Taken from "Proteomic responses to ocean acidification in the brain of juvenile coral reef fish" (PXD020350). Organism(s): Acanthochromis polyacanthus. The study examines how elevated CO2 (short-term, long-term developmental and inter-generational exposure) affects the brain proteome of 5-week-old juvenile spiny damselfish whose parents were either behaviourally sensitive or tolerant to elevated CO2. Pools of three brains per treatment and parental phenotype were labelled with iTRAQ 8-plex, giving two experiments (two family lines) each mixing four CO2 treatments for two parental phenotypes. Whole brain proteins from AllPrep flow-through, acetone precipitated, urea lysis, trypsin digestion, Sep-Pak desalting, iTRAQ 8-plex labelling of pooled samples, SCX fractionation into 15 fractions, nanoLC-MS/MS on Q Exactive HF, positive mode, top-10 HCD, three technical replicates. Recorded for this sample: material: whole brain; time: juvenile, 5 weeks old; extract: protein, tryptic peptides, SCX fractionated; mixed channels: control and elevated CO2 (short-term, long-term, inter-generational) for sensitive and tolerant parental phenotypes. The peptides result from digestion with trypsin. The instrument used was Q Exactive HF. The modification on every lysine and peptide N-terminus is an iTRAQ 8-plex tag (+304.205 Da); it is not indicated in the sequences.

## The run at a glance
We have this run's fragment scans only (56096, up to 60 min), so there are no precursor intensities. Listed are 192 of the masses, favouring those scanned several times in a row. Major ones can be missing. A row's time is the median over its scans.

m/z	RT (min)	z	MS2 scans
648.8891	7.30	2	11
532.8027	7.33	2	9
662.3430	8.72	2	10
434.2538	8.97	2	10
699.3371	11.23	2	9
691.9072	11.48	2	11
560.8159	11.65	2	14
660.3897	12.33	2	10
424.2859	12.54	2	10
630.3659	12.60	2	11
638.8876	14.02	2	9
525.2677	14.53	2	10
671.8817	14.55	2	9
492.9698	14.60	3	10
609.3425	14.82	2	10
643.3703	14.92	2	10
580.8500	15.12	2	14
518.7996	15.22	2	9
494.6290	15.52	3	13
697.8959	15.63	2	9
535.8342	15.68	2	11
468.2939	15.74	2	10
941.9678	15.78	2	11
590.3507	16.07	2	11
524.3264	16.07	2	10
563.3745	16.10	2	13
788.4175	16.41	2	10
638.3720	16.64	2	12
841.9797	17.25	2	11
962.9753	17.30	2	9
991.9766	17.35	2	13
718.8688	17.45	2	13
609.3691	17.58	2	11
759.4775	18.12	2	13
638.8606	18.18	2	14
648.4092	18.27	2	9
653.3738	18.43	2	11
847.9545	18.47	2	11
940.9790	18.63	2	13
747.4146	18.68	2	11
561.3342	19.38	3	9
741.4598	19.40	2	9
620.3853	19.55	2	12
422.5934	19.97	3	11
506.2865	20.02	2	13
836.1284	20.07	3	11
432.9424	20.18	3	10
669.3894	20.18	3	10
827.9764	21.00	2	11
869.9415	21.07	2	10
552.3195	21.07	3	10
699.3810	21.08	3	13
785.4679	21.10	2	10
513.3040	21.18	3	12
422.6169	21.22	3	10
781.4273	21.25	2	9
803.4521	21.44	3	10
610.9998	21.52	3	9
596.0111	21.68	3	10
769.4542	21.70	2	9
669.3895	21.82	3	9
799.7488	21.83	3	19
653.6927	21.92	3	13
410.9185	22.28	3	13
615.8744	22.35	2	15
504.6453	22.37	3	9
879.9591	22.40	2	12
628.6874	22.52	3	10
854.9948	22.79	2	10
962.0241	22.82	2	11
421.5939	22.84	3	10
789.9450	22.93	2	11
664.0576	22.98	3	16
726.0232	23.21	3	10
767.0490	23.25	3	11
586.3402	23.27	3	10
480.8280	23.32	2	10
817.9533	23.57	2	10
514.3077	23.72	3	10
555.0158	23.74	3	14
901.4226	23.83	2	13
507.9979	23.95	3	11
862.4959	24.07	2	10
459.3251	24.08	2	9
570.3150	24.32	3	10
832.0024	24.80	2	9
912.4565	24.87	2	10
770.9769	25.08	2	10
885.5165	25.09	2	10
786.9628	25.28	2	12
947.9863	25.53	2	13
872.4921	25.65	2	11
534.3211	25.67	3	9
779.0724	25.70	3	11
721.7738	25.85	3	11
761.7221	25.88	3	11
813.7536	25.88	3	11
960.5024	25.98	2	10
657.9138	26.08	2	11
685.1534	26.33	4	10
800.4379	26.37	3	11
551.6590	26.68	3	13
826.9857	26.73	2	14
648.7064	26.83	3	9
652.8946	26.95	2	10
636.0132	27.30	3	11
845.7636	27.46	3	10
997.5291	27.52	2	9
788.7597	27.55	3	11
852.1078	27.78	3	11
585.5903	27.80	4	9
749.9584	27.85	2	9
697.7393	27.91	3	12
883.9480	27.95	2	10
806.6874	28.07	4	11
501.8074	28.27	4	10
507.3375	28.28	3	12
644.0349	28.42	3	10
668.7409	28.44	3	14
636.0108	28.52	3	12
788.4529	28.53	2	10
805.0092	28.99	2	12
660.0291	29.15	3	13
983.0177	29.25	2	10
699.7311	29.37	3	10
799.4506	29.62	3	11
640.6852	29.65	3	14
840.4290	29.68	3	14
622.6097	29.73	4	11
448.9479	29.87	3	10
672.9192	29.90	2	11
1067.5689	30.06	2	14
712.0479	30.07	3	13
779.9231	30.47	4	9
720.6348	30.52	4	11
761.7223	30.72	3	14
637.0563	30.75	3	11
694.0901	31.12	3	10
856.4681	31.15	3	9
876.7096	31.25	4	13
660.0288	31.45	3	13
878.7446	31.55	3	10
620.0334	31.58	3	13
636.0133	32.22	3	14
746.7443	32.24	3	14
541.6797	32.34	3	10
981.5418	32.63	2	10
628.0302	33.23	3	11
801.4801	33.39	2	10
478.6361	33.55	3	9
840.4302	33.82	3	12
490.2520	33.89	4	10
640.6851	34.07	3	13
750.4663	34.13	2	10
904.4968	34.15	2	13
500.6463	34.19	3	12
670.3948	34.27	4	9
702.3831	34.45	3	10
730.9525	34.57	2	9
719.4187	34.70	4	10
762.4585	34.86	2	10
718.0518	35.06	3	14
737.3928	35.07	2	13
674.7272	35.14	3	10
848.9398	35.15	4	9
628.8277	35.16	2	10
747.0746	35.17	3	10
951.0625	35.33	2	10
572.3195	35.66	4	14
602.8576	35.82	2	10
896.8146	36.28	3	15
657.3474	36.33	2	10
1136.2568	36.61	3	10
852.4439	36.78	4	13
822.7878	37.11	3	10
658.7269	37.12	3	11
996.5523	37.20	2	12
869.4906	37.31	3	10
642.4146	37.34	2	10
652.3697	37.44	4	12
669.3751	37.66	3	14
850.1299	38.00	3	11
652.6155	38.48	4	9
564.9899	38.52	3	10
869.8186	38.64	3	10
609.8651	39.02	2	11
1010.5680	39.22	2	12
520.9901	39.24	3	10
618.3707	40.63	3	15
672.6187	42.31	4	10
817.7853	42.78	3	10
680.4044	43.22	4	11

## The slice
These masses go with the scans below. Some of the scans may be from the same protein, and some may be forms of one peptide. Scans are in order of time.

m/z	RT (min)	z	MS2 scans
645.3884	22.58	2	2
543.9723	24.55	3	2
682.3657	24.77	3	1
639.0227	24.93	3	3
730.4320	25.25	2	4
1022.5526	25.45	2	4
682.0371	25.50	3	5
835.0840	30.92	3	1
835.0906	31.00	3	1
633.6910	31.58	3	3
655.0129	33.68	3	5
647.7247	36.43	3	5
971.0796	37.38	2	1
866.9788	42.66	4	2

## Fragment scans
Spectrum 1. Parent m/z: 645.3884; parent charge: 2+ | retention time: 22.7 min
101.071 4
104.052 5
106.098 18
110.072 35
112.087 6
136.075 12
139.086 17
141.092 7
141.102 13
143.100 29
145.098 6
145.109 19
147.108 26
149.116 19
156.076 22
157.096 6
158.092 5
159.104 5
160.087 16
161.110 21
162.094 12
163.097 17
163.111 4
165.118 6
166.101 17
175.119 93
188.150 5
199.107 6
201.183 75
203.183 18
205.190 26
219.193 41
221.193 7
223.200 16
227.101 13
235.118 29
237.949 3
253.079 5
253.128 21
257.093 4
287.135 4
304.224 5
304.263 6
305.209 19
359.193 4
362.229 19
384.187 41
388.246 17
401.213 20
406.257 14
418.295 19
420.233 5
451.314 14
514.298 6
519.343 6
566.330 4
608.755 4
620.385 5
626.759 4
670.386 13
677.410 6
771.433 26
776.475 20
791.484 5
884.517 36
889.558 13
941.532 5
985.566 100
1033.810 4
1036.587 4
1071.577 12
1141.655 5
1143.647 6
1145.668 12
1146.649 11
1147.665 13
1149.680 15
Candidate: TLTGVLPER
Match confidence: 0.99
Protein: Ubiquitin-like domain-containing CTD phosphatase 1 (A0A3Q1G7H3)
Peak assignments: y1 at 175.119; y3 at 401.213; y4 at 514.298; y6 at 670.386; y7 at 771.433; y8 at 884.517; b1 at 406.257; b2 at 519.343; b3 at 620.385; b4 at 677.410; b5 at 776.475; b6 at 889.558; y1-NH3 at 158.092; y2-NH3 at 287.135; y3-NH3 at 384.187; imm R-NH3 at 112.087; whole tag at 305.209

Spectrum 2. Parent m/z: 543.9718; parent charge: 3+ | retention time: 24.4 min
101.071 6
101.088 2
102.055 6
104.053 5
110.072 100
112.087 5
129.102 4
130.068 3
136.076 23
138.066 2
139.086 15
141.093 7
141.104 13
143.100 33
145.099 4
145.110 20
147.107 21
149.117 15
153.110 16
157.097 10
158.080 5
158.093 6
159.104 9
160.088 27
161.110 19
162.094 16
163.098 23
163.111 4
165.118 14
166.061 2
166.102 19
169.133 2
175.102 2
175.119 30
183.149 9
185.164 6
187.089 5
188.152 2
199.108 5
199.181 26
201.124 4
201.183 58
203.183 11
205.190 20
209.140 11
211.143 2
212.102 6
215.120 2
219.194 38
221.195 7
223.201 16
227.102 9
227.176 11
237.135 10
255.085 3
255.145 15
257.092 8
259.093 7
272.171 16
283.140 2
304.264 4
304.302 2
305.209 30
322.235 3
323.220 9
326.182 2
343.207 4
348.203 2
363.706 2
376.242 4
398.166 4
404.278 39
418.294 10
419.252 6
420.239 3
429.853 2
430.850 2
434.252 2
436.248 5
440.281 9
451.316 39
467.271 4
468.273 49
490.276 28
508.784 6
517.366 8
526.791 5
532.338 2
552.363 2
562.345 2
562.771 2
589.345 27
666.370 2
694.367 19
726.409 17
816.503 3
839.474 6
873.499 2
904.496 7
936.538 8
Candidate: YPEPLHVFAPR
Match confidence: 0.99
Protein: DNA (cytosine-5)-methyltransferase (A0A3Q1FFF6)
Peak assignments: y1 at 175.119; y2 at 272.171; y3 at 343.207; y4 at 490.276; y5 at 589.345; y6 at 726.409; y6++ at 363.706; y7 at 839.474; y8 at 936.538; b1 at 468.273; b3 at 694.367; b5 at 904.496; y1-NH3 at 158.093; y2-NH3 at 255.145; y3-NH3 at 326.182; a1 at 440.281; a3 at 666.370; int(PLH) at 348.203; imm E at 102.055; imm H at 110.072; imm R-NH3 at 112.087; imm Y at 136.076; whole tag at 305.209

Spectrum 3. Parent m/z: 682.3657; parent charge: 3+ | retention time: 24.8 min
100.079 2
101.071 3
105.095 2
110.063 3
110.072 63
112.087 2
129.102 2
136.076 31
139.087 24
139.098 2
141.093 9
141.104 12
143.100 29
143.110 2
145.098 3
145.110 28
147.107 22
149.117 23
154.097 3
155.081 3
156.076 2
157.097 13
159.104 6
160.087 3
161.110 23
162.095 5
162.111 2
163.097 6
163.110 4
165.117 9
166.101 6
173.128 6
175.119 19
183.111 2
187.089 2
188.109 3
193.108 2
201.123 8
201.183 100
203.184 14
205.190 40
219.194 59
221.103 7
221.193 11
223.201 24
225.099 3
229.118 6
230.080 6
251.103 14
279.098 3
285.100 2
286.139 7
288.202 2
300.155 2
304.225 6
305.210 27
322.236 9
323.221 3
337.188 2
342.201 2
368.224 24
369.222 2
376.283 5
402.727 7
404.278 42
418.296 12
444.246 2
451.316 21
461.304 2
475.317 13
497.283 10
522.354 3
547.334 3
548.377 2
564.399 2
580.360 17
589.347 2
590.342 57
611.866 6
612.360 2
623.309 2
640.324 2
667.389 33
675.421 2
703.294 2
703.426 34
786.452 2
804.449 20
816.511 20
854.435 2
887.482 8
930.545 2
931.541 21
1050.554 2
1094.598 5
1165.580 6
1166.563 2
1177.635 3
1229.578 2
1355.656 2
Candidate: VADLLN(deam)YM(ox)HSKE
Match confidence: 0.98
Protein: Glyceraldehyde-3-phosphate dehydrogenase (A0A3Q1FAW6)
Peak assignments: y2 at 580.360; y3 at 667.389; y4 at 804.449; y4++ at 402.727; y7 at 1229.578; b1 at 404.278; b2 at 475.317; b3 at 590.342; b4 at 703.426; b5 at 816.511; b6 at 931.541; b7 at 1094.598; y5-CH4SO at 887.482; y6-CH4SO at 1050.554; y7-CH4SO at 1165.580; b8-CH4SO at 1177.635; a1 at 376.283; int(ADL) at 300.155; int(DLL) at 342.201; imm H at 110.072; imm Y at 136.076; whole tag at 305.210

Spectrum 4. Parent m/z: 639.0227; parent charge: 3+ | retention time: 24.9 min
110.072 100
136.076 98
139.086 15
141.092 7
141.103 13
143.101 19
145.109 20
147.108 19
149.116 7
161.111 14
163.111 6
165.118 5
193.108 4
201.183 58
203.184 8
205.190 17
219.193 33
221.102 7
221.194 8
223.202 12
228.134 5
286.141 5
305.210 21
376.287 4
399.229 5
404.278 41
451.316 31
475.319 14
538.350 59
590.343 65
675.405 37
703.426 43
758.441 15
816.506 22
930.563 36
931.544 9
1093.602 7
Compared with scan 3, the neutral mass is about 130.03 Da lighter. Recurring here: scan 3's b1, b2, b3, b4 and b5.
Candidate: VADLLNYM(ox)HSK
Match confidence: 0.99
Protein: Glyceraldehyde-3-phosphate dehydrogenase (A0A3Q1FAW6)
Peak assignments: y1 at 451.316; y2 at 538.350; y3 at 675.405; b1 at 404.278; b2 at 475.319; b3 at 590.343; b4 at 703.426; b5 at 816.506; b6 at 930.563; b7 at 1093.602; y4-CH4SO at 758.441; a1 at 376.287; int(LN) at 228.134; imm H at 110.072; imm Y at 136.076; whole tag at 305.210

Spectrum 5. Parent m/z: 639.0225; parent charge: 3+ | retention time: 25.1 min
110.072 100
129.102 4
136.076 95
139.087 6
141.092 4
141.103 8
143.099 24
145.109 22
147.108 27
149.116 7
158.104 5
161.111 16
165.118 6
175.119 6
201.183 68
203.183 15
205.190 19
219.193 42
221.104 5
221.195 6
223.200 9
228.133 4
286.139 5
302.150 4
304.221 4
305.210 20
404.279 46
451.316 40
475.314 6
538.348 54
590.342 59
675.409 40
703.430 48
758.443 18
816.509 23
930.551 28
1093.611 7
The same precursor as scan 4 and at about the same time. Recurring here: that scan's b3, b4, b5, b6, b7, y1, y2 and y3.
Candidate: VADLLNYM(ox)HSK
Match confidence: 0.99
Protein: Glyceraldehyde-3-phosphate dehydrogenase (A0A3Q1FAW6)
Peak assignments: y1 at 451.316; y2 at 538.348; y3 at 675.409; b1 at 404.279; b2 at 475.314; b3 at 590.342; b4 at 703.430; b5 at 816.509; b6 at 930.551; b7 at 1093.611; y4-CH4SO at 758.443; int(LN) at 228.133; imm H at 110.072; imm Y at 136.076; whole tag at 305.210

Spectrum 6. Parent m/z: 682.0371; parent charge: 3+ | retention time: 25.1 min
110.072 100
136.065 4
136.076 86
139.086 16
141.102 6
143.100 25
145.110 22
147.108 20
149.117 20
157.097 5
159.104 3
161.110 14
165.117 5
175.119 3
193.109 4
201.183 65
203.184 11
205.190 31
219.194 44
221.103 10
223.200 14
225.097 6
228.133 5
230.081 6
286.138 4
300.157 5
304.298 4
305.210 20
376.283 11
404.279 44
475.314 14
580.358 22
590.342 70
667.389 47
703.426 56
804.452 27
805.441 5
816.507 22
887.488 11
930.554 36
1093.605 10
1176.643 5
Compared with scan 3, this peptide measures about 0.99 Da lighter. Shared peaks include scan 3's b1, b2, b3, b4, b5, y2, y3 and y4. Moved by the same mass: that scan's b6 to 930.554, b7 to 1093.605.
Candidate: VADLLNYM(ox)HSKE
Match confidence: 0.99
Protein: Glyceraldehyde-3-phosphate dehydrogenase (A0A3Q1FAW6)
Peak assignments: y2 at 580.358; y3 at 667.389; y4 at 804.452; b1 at 404.279; b2 at 475.314; b3 at 590.342; b4 at 703.426; b5 at 816.507; b6 at 930.554; b7 at 1093.605; y5-CH4SO at 887.488; b8-CH4SO at 1176.643; a1 at 376.283; int(HS) at 225.097; int(LN) at 228.133; imm H at 110.072; imm Y at 136.076; whole tag at 305.210

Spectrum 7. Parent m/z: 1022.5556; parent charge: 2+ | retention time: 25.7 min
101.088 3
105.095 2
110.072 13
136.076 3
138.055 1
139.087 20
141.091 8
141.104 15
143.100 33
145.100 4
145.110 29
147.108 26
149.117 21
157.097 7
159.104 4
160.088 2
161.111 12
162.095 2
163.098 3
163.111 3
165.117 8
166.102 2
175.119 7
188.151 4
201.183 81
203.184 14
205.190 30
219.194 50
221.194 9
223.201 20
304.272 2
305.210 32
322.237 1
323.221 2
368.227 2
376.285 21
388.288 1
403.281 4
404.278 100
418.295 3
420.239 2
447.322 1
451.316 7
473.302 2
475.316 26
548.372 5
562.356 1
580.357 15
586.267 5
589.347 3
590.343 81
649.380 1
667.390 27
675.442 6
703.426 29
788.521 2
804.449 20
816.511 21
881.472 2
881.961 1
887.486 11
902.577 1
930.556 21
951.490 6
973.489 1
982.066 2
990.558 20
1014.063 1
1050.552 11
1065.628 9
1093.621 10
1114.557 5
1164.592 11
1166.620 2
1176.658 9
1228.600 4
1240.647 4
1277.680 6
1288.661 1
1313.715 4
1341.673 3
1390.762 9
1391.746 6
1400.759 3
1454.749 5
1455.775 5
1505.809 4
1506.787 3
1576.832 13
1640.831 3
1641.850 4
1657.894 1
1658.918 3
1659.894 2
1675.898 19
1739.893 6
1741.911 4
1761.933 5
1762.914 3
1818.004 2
The same neutral mass as scan 6, in a different charge state. Recurring here: that scan's b3, b4, b5, b6, b7, y2, y3 and y4.
Candidate: VADLLNYM(ox)HSKE
Match confidence: 0.99
Protein: Glyceraldehyde-3-phosphate dehydrogenase (A0A3Q1FAW6)
Peak assignments: y2 at 580.357; y3 at 667.390; y4 at 804.449; y5 at 951.490; y6 at 1114.557; y7 at 1228.600; y8 at 1341.673; y9 at 1454.749; y11 at 1640.831; b1 at 404.278; b2 at 475.316; b3 at 590.343; b4 at 703.426; b5 at 816.511; b6 at 930.556; b7 at 1093.621; b8 at 1240.647; y3-H2O at 649.380; y5-CH4SO at 887.486; y6-CH4SO at 1050.552; y7-CH4SO at 1164.592; y8-CH4SO at 1277.680; y9-CH4SO at 1390.762; b8-CH4SO at 1176.658; b9-CH4SO at 1313.715; a1 at 376.285; a2 at 447.322; a3 at 562.356; a5 at 788.521; a7 at 1065.628; imm H at 110.072; imm Y at 136.076; whole tag at 305.210

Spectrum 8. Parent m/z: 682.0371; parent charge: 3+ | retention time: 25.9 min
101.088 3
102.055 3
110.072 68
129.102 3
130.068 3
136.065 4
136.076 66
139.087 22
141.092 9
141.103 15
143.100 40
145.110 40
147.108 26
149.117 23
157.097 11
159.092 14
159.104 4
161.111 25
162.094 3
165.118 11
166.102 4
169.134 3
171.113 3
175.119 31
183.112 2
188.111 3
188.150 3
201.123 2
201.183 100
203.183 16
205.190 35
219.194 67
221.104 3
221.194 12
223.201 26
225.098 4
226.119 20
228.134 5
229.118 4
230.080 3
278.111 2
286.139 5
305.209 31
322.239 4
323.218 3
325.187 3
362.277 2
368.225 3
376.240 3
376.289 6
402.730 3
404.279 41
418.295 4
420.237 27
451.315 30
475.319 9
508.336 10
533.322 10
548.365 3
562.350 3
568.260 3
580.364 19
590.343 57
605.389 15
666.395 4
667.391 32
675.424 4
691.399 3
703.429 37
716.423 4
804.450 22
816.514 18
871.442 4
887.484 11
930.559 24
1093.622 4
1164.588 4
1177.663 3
Same precursor as scan 6. The peaks in common include that scan's b3, b4, b5, b6, b7, y2, y3 and y4.
Candidate: VADLLNYM(ox)HSKE
Match confidence: 0.99
Protein: Glyceraldehyde-3-phosphate dehydrogenase (A0A3Q1FAW6)
Peak assignments: y2 at 580.364; y3 at 667.391; y4 at 804.450; y4++ at 402.730; b1 at 404.279; b2 at 475.319; b3 at 590.343; b4 at 703.429; b5 at 816.514; b6 at 930.559; b7 at 1093.622; y5-CH4SO at 887.484; y7-CH4SO at 1164.588; a1 at 376.289; a3 at 562.350; imm E at 102.055; imm H at 110.072; imm Y at 136.076

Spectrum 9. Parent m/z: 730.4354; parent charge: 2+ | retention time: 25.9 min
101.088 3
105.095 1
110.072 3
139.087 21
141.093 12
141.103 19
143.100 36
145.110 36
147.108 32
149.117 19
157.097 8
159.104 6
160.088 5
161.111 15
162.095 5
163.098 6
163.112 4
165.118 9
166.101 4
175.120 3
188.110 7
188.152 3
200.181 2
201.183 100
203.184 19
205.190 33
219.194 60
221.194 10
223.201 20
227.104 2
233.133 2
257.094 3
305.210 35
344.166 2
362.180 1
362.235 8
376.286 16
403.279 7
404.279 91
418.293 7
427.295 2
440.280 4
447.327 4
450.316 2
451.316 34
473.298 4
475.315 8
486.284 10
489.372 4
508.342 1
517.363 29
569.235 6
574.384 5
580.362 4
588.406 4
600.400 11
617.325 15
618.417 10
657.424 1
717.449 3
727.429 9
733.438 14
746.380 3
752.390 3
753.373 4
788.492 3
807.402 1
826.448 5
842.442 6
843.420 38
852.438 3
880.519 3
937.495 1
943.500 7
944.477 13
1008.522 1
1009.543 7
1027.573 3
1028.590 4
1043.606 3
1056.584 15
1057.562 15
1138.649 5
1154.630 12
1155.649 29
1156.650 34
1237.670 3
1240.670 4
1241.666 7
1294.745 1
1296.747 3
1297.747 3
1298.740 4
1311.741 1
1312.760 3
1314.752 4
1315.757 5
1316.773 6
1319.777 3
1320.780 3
Candidate: VLTDFEK
Match confidence: 0.99
Protein: Splicing factor 3a, subunit 3 (A0A3Q1G3E8)
Peak assignments: y1 at 451.316; y2 at 580.362; y3 at 727.429; y4 at 842.442; y5 at 943.500; y6 at 1056.584; b1 at 404.279; b2 at 517.363; b3 at 618.417; b4 at 733.438; b5 at 880.519; b6 at 1009.543; b3-H2O at 600.400; a1 at 376.286; a2 at 489.372; whole tag at 305.210

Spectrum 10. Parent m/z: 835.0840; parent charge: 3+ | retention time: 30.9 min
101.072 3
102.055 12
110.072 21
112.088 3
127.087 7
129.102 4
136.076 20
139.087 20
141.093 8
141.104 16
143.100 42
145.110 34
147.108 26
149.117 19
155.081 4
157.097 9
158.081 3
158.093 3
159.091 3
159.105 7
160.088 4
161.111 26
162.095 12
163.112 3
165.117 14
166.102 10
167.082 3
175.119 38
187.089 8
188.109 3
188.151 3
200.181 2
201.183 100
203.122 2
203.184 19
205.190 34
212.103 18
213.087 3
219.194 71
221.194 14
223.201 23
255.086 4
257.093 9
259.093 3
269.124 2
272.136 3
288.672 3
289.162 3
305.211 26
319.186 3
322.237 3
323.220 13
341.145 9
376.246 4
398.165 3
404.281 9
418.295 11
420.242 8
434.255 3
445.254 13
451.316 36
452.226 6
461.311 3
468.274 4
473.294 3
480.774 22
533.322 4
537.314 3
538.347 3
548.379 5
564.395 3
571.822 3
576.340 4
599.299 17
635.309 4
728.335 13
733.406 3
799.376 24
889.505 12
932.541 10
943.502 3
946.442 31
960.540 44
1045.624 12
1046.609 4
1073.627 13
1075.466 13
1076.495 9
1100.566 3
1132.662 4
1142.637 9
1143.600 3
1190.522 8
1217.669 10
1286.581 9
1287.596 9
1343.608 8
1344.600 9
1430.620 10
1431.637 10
Candidate: RDELAAISGPNEFAEFYNR
Match confidence: 0.99
Protein: Splicing factor 3a, subunit 3 (A0A3Q1G3E8)
Peak assignments: y1 at 175.119; y2 at 289.162; y3 at 452.226; y4 at 599.299; y5 at 728.335; y6 at 799.376; y7 at 946.442; y10 at 1286.581; y11 at 1343.608; y12 at 1430.620; b1 at 461.311; b2 at 576.340; b2++ at 288.672; b5 at 889.505; b5++ at 445.254; b6 at 960.540; b6++ at 480.774; b7 at 1073.627; b7++ at 537.314; b9 at 1217.669; y1-NH3 at 158.093; y2-NH3 at 272.136; b6-NH3 at 943.502; b8-H2O at 1142.637; b8-H2O++ at 571.822; a6 at 932.541; a7 at 1045.624; int(GPN) at 269.124; int(PNE) at 341.145; int(GPNE) at 398.165; imm E at 102.055; imm R-NH3 at 112.088; imm Y at 136.076; whole tag at 305.211

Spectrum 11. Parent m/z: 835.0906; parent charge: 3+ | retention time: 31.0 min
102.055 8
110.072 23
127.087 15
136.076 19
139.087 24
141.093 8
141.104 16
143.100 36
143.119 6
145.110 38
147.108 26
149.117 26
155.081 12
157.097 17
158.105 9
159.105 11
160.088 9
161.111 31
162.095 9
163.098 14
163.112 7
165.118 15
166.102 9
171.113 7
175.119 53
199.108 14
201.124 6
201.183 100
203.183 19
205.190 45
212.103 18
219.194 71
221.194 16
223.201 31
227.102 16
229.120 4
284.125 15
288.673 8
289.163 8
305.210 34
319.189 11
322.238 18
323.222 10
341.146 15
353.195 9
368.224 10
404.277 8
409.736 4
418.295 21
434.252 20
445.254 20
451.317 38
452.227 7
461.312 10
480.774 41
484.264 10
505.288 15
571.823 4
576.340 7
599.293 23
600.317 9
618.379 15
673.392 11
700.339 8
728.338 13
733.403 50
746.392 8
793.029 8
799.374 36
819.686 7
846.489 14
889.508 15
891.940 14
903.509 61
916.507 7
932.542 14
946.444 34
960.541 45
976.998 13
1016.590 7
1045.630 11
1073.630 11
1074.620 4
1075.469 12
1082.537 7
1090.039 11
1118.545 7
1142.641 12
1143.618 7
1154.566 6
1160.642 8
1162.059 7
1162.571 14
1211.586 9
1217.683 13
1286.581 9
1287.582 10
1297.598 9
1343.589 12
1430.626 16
Same precursor as scan 10 and at about the same time. Shared peaks include that scan's y3, y4, y5, y6, y7, y10, y11 and y12.
Candidate: RDELAAISGPNEFAEFYNR
Match confidence: 0.99
Protein: Splicing factor 3a, subunit 3 (A0A3Q1G3E8)
Peak assignments: y1 at 175.119; y2 at 289.163; y3 at 452.227; y4 at 599.293; y5 at 728.338; y6 at 799.374; y7 at 946.444; y8 at 1075.469; y10 at 1286.581; y11 at 1343.589; y12 at 1430.626; b1 at 461.312; b2 at 576.340; b2++ at 288.673; b3++ at 353.195; b4++ at 409.736; b5 at 889.508; b5++ at 445.254; b6 at 960.541; b6++ at 480.774; b7 at 1073.630; b8 at 1160.642; b9 at 1217.683; b8-H2O at 1142.641; b8-NH3 at 1143.618; b8-H2O++ at 571.823; a6 at 932.542; a7 at 1045.630; int(PNE) at 341.146; imm E at 102.055; imm Y at 136.076; whole tag at 305.210; y10 isotope at 1287.582

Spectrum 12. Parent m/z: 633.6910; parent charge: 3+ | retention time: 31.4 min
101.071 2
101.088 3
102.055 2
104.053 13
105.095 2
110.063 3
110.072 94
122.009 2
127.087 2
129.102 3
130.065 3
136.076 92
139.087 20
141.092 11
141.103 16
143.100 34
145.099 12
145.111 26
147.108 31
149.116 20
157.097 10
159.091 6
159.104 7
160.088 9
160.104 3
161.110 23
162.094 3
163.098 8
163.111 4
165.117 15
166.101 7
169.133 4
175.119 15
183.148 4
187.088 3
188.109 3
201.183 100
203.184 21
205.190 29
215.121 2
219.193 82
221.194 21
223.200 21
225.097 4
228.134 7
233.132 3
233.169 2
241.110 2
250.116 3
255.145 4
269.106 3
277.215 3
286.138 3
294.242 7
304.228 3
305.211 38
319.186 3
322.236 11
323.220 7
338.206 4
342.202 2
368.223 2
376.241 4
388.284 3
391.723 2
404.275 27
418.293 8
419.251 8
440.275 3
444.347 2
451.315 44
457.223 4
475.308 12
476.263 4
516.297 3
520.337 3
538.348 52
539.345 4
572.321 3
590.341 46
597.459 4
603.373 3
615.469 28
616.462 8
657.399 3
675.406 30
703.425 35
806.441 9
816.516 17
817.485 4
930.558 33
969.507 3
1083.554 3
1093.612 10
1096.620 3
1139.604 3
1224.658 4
Relative to scan 5, the neutral mass is about 15.99 Da lighter. The peaks in common include that scan's b3, b4, b5, b6, b7, y1, y2 and y3.
Candidate: VADLLNYMHSK
Match confidence: 0.99
Protein: Glyceraldehyde-3-phosphate dehydrogenase (A0A3Q1FAW6)
Peak assignments: y1 at 451.315; y2 at 538.348; y3 at 675.406; y3++ at 338.206; y4 at 806.441; y5 at 969.507; y6 at 1083.554; b1 at 404.275; b2 at 475.308; b3 at 590.341; b4 at 703.425; b5 at 816.516; b6 at 930.558; b7 at 1093.612; b8 at 1224.658; y2-H2O at 520.337; y3-H2O at 657.399; int(DLL) at 342.202; imm M at 104.053; imm H at 110.072; imm Y at 136.076; whole tag at 305.211

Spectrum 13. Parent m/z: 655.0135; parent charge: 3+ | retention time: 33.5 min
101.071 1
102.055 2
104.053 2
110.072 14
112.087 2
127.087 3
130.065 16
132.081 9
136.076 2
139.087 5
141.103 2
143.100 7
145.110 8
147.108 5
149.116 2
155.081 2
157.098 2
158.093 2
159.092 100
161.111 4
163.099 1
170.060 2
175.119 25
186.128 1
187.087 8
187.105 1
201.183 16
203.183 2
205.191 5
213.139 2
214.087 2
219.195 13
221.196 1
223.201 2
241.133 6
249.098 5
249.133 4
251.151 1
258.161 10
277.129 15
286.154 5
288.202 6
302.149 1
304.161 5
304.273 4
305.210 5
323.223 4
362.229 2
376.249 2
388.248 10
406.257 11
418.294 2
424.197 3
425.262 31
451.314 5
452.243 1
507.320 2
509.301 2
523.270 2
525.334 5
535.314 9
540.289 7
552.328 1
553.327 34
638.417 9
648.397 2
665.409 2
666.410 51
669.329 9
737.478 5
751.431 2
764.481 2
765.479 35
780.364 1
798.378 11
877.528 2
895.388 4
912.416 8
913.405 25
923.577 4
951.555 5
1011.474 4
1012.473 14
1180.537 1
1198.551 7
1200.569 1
Candidate: not identified
A peptide near this m/z would explain some peaks: TFLVWVNEEDHLR [z=3] - y1 at 175.119; y2 at 288.202; y3 at 425.262; y4 at 540.289; b2 at 553.327; b3 at 666.410; y5 at 669.329; b4 at 765.479; y6 at 798.378; y7 at 912.416; b5 at 951.555

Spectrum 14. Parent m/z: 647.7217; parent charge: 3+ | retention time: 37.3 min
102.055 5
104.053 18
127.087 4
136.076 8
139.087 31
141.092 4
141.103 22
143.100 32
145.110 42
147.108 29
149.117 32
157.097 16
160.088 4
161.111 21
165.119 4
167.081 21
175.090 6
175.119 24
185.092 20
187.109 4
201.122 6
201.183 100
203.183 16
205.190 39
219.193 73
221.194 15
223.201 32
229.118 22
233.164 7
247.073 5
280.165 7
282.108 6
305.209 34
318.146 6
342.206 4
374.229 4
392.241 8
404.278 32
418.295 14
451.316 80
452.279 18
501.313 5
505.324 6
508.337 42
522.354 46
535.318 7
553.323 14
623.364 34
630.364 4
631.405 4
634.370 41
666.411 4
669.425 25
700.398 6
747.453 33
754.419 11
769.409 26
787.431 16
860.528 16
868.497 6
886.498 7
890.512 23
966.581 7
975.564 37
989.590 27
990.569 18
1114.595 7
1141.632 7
Candidate: SLELLDPSLFAK
Match confidence: 0.99
Protein: Splicing factor 3a, subunit 3 (A0A3Q1G3E8)
Peak assignments: y1 at 451.316; y2 at 522.354; y3 at 669.425; y6 at 966.581; b1 at 392.241; b2 at 505.324; b3 at 634.370; b4 at 747.453; b5 at 860.528; b6 at 975.564; b8-H2O at 1141.632; imm E at 102.055; whole tag at 305.209

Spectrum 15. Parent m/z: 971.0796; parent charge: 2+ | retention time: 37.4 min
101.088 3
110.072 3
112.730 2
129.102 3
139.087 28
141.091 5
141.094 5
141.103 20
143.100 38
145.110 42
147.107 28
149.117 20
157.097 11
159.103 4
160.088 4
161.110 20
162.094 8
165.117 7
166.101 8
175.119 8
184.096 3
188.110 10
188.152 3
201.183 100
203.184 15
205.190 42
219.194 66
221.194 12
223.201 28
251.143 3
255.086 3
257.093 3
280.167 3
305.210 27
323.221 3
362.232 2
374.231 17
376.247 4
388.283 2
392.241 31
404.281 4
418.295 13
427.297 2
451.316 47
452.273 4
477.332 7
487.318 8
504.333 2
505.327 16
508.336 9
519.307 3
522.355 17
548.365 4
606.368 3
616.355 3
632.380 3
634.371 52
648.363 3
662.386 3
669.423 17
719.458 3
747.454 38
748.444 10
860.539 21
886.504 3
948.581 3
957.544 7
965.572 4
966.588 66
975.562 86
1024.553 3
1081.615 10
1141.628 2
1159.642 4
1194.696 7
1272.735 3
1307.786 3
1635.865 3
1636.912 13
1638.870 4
Same neutral mass as scan 14, in a different charge state and at about the same time. Recurring here: that scan's b3, b4, b5, b6, y1, y2, y3 and y6.
Candidate: SLELLDPSLFAK
Match confidence: 0.99
Protein: Splicing factor 3a, subunit 3 (A0A3Q1G3E8)
Peak assignments: y1 at 451.316; y2 at 522.355; y3 at 669.423; y6 at 966.588; y7 at 1081.615; y8 at 1194.696; y9 at 1307.786; b1 at 392.241; b2 at 505.327; b3 at 634.371; b4 at 747.454; b5 at 860.539; b6 at 975.562; b8 at 1159.642; b9 at 1272.735; y6-H2O at 948.581; b2-H2O at 487.318; b3-H2O at 616.355; b6-H2O at 957.544; b8-H2O at 1141.628; a2 at 477.332; a3 at 606.368; a4 at 719.458; whole tag at 305.210

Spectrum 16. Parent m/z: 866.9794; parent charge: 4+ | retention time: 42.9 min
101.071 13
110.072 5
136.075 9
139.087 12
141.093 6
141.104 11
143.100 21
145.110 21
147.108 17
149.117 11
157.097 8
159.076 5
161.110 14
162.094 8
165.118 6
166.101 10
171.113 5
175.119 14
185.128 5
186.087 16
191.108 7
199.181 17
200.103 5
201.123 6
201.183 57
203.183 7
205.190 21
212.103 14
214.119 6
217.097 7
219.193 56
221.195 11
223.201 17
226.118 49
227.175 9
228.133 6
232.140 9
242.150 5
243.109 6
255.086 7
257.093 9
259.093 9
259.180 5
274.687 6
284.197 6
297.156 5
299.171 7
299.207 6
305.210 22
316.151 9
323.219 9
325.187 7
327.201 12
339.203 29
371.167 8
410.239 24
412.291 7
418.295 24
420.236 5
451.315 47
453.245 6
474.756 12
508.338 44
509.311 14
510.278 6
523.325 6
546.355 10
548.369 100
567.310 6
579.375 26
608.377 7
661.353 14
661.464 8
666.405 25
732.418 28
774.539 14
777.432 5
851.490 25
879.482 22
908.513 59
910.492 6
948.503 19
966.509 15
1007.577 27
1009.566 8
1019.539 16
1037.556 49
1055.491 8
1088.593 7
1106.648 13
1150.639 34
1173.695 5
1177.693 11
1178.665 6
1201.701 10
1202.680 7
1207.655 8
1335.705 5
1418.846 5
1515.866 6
Candidate: unidentified
A peptide near this m/z would explain some peaks: LQDAFSAIGQNASLDLPQIAVVGGQSAGK [z=4] - y1 at 451.315; y2 at 508.338; b2 at 546.355; y3 at 579.375; y4 at 666.405; b4 at 732.418; y6 at 851.490; b5 at 879.482; y7 at 908.513; y8 at 1007.577; b7 at 1037.556; y9 at 1106.648; b8 at 1150.639; b9 at 1207.655

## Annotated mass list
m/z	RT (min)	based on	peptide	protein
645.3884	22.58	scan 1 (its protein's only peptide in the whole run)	TLTGVLPER	Ubiquitin-like domain-containing CTD phosphatase 1 (A0A3Q1G7H3) (rests on one peptide)
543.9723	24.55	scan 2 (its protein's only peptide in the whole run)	YPEPLHVFAPR	DNA (cytosine-5)-methyltransferase (A0A3Q1FFF6) (rests on one peptide)
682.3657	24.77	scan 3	VADLLN(deam)YM(ox)HSKE	Glyceraldehyde-3-phosphate dehydrogenase (A0A3Q1FAW6)
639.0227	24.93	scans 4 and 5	VADLLNYM(ox)HSK	Glyceraldehyde-3-phosphate dehydrogenase (A0A3Q1FAW6)
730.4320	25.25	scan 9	VLTDFEK	Splicing factor 3a, subunit 3 (A0A3Q1G3E8)
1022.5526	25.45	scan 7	VADLLNYM(ox)HSKE	Glyceraldehyde-3-phosphate dehydrogenase (A0A3Q1FAW6)
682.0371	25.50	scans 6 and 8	VADLLNYM(ox)HSKE	Glyceraldehyde-3-phosphate dehydrogenase (A0A3Q1FAW6)
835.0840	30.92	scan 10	RDELAAISGPNEFAEFYNR	Splicing factor 3a, subunit 3 (A0A3Q1G3E8)
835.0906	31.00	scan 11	RDELAAISGPNEFAEFYNR	Splicing factor 3a, subunit 3 (A0A3Q1G3E8)
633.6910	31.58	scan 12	VADLLNYMHSK	Glyceraldehyde-3-phosphate dehydrogenase (A0A3Q1FAW6)
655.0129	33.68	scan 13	unknown	-
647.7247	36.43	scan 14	SLELLDPSLFAK	Splicing factor 3a, subunit 3 (A0A3Q1G3E8)
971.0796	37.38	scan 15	SLELLDPSLFAK	Splicing factor 3a, subunit 3 (A0A3Q1G3E8)
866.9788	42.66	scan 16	unknown	-

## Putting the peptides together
- Scans 3, 4, 5, 6, 7, 8 and 12: 2 peptides of Glyceraldehyde-3-phosphate dehydrogenase (A0A3Q1FAW6). These scans cover residues 324-335 of its 335 residues.
- Scans 9, 10, 11, 14 and 15: 3 peptides of Splicing factor 3a, subunit 3 (A0A3Q1G3E8). These scans cover residues 69-87, 213-219 and 292-303 of its 501 residues.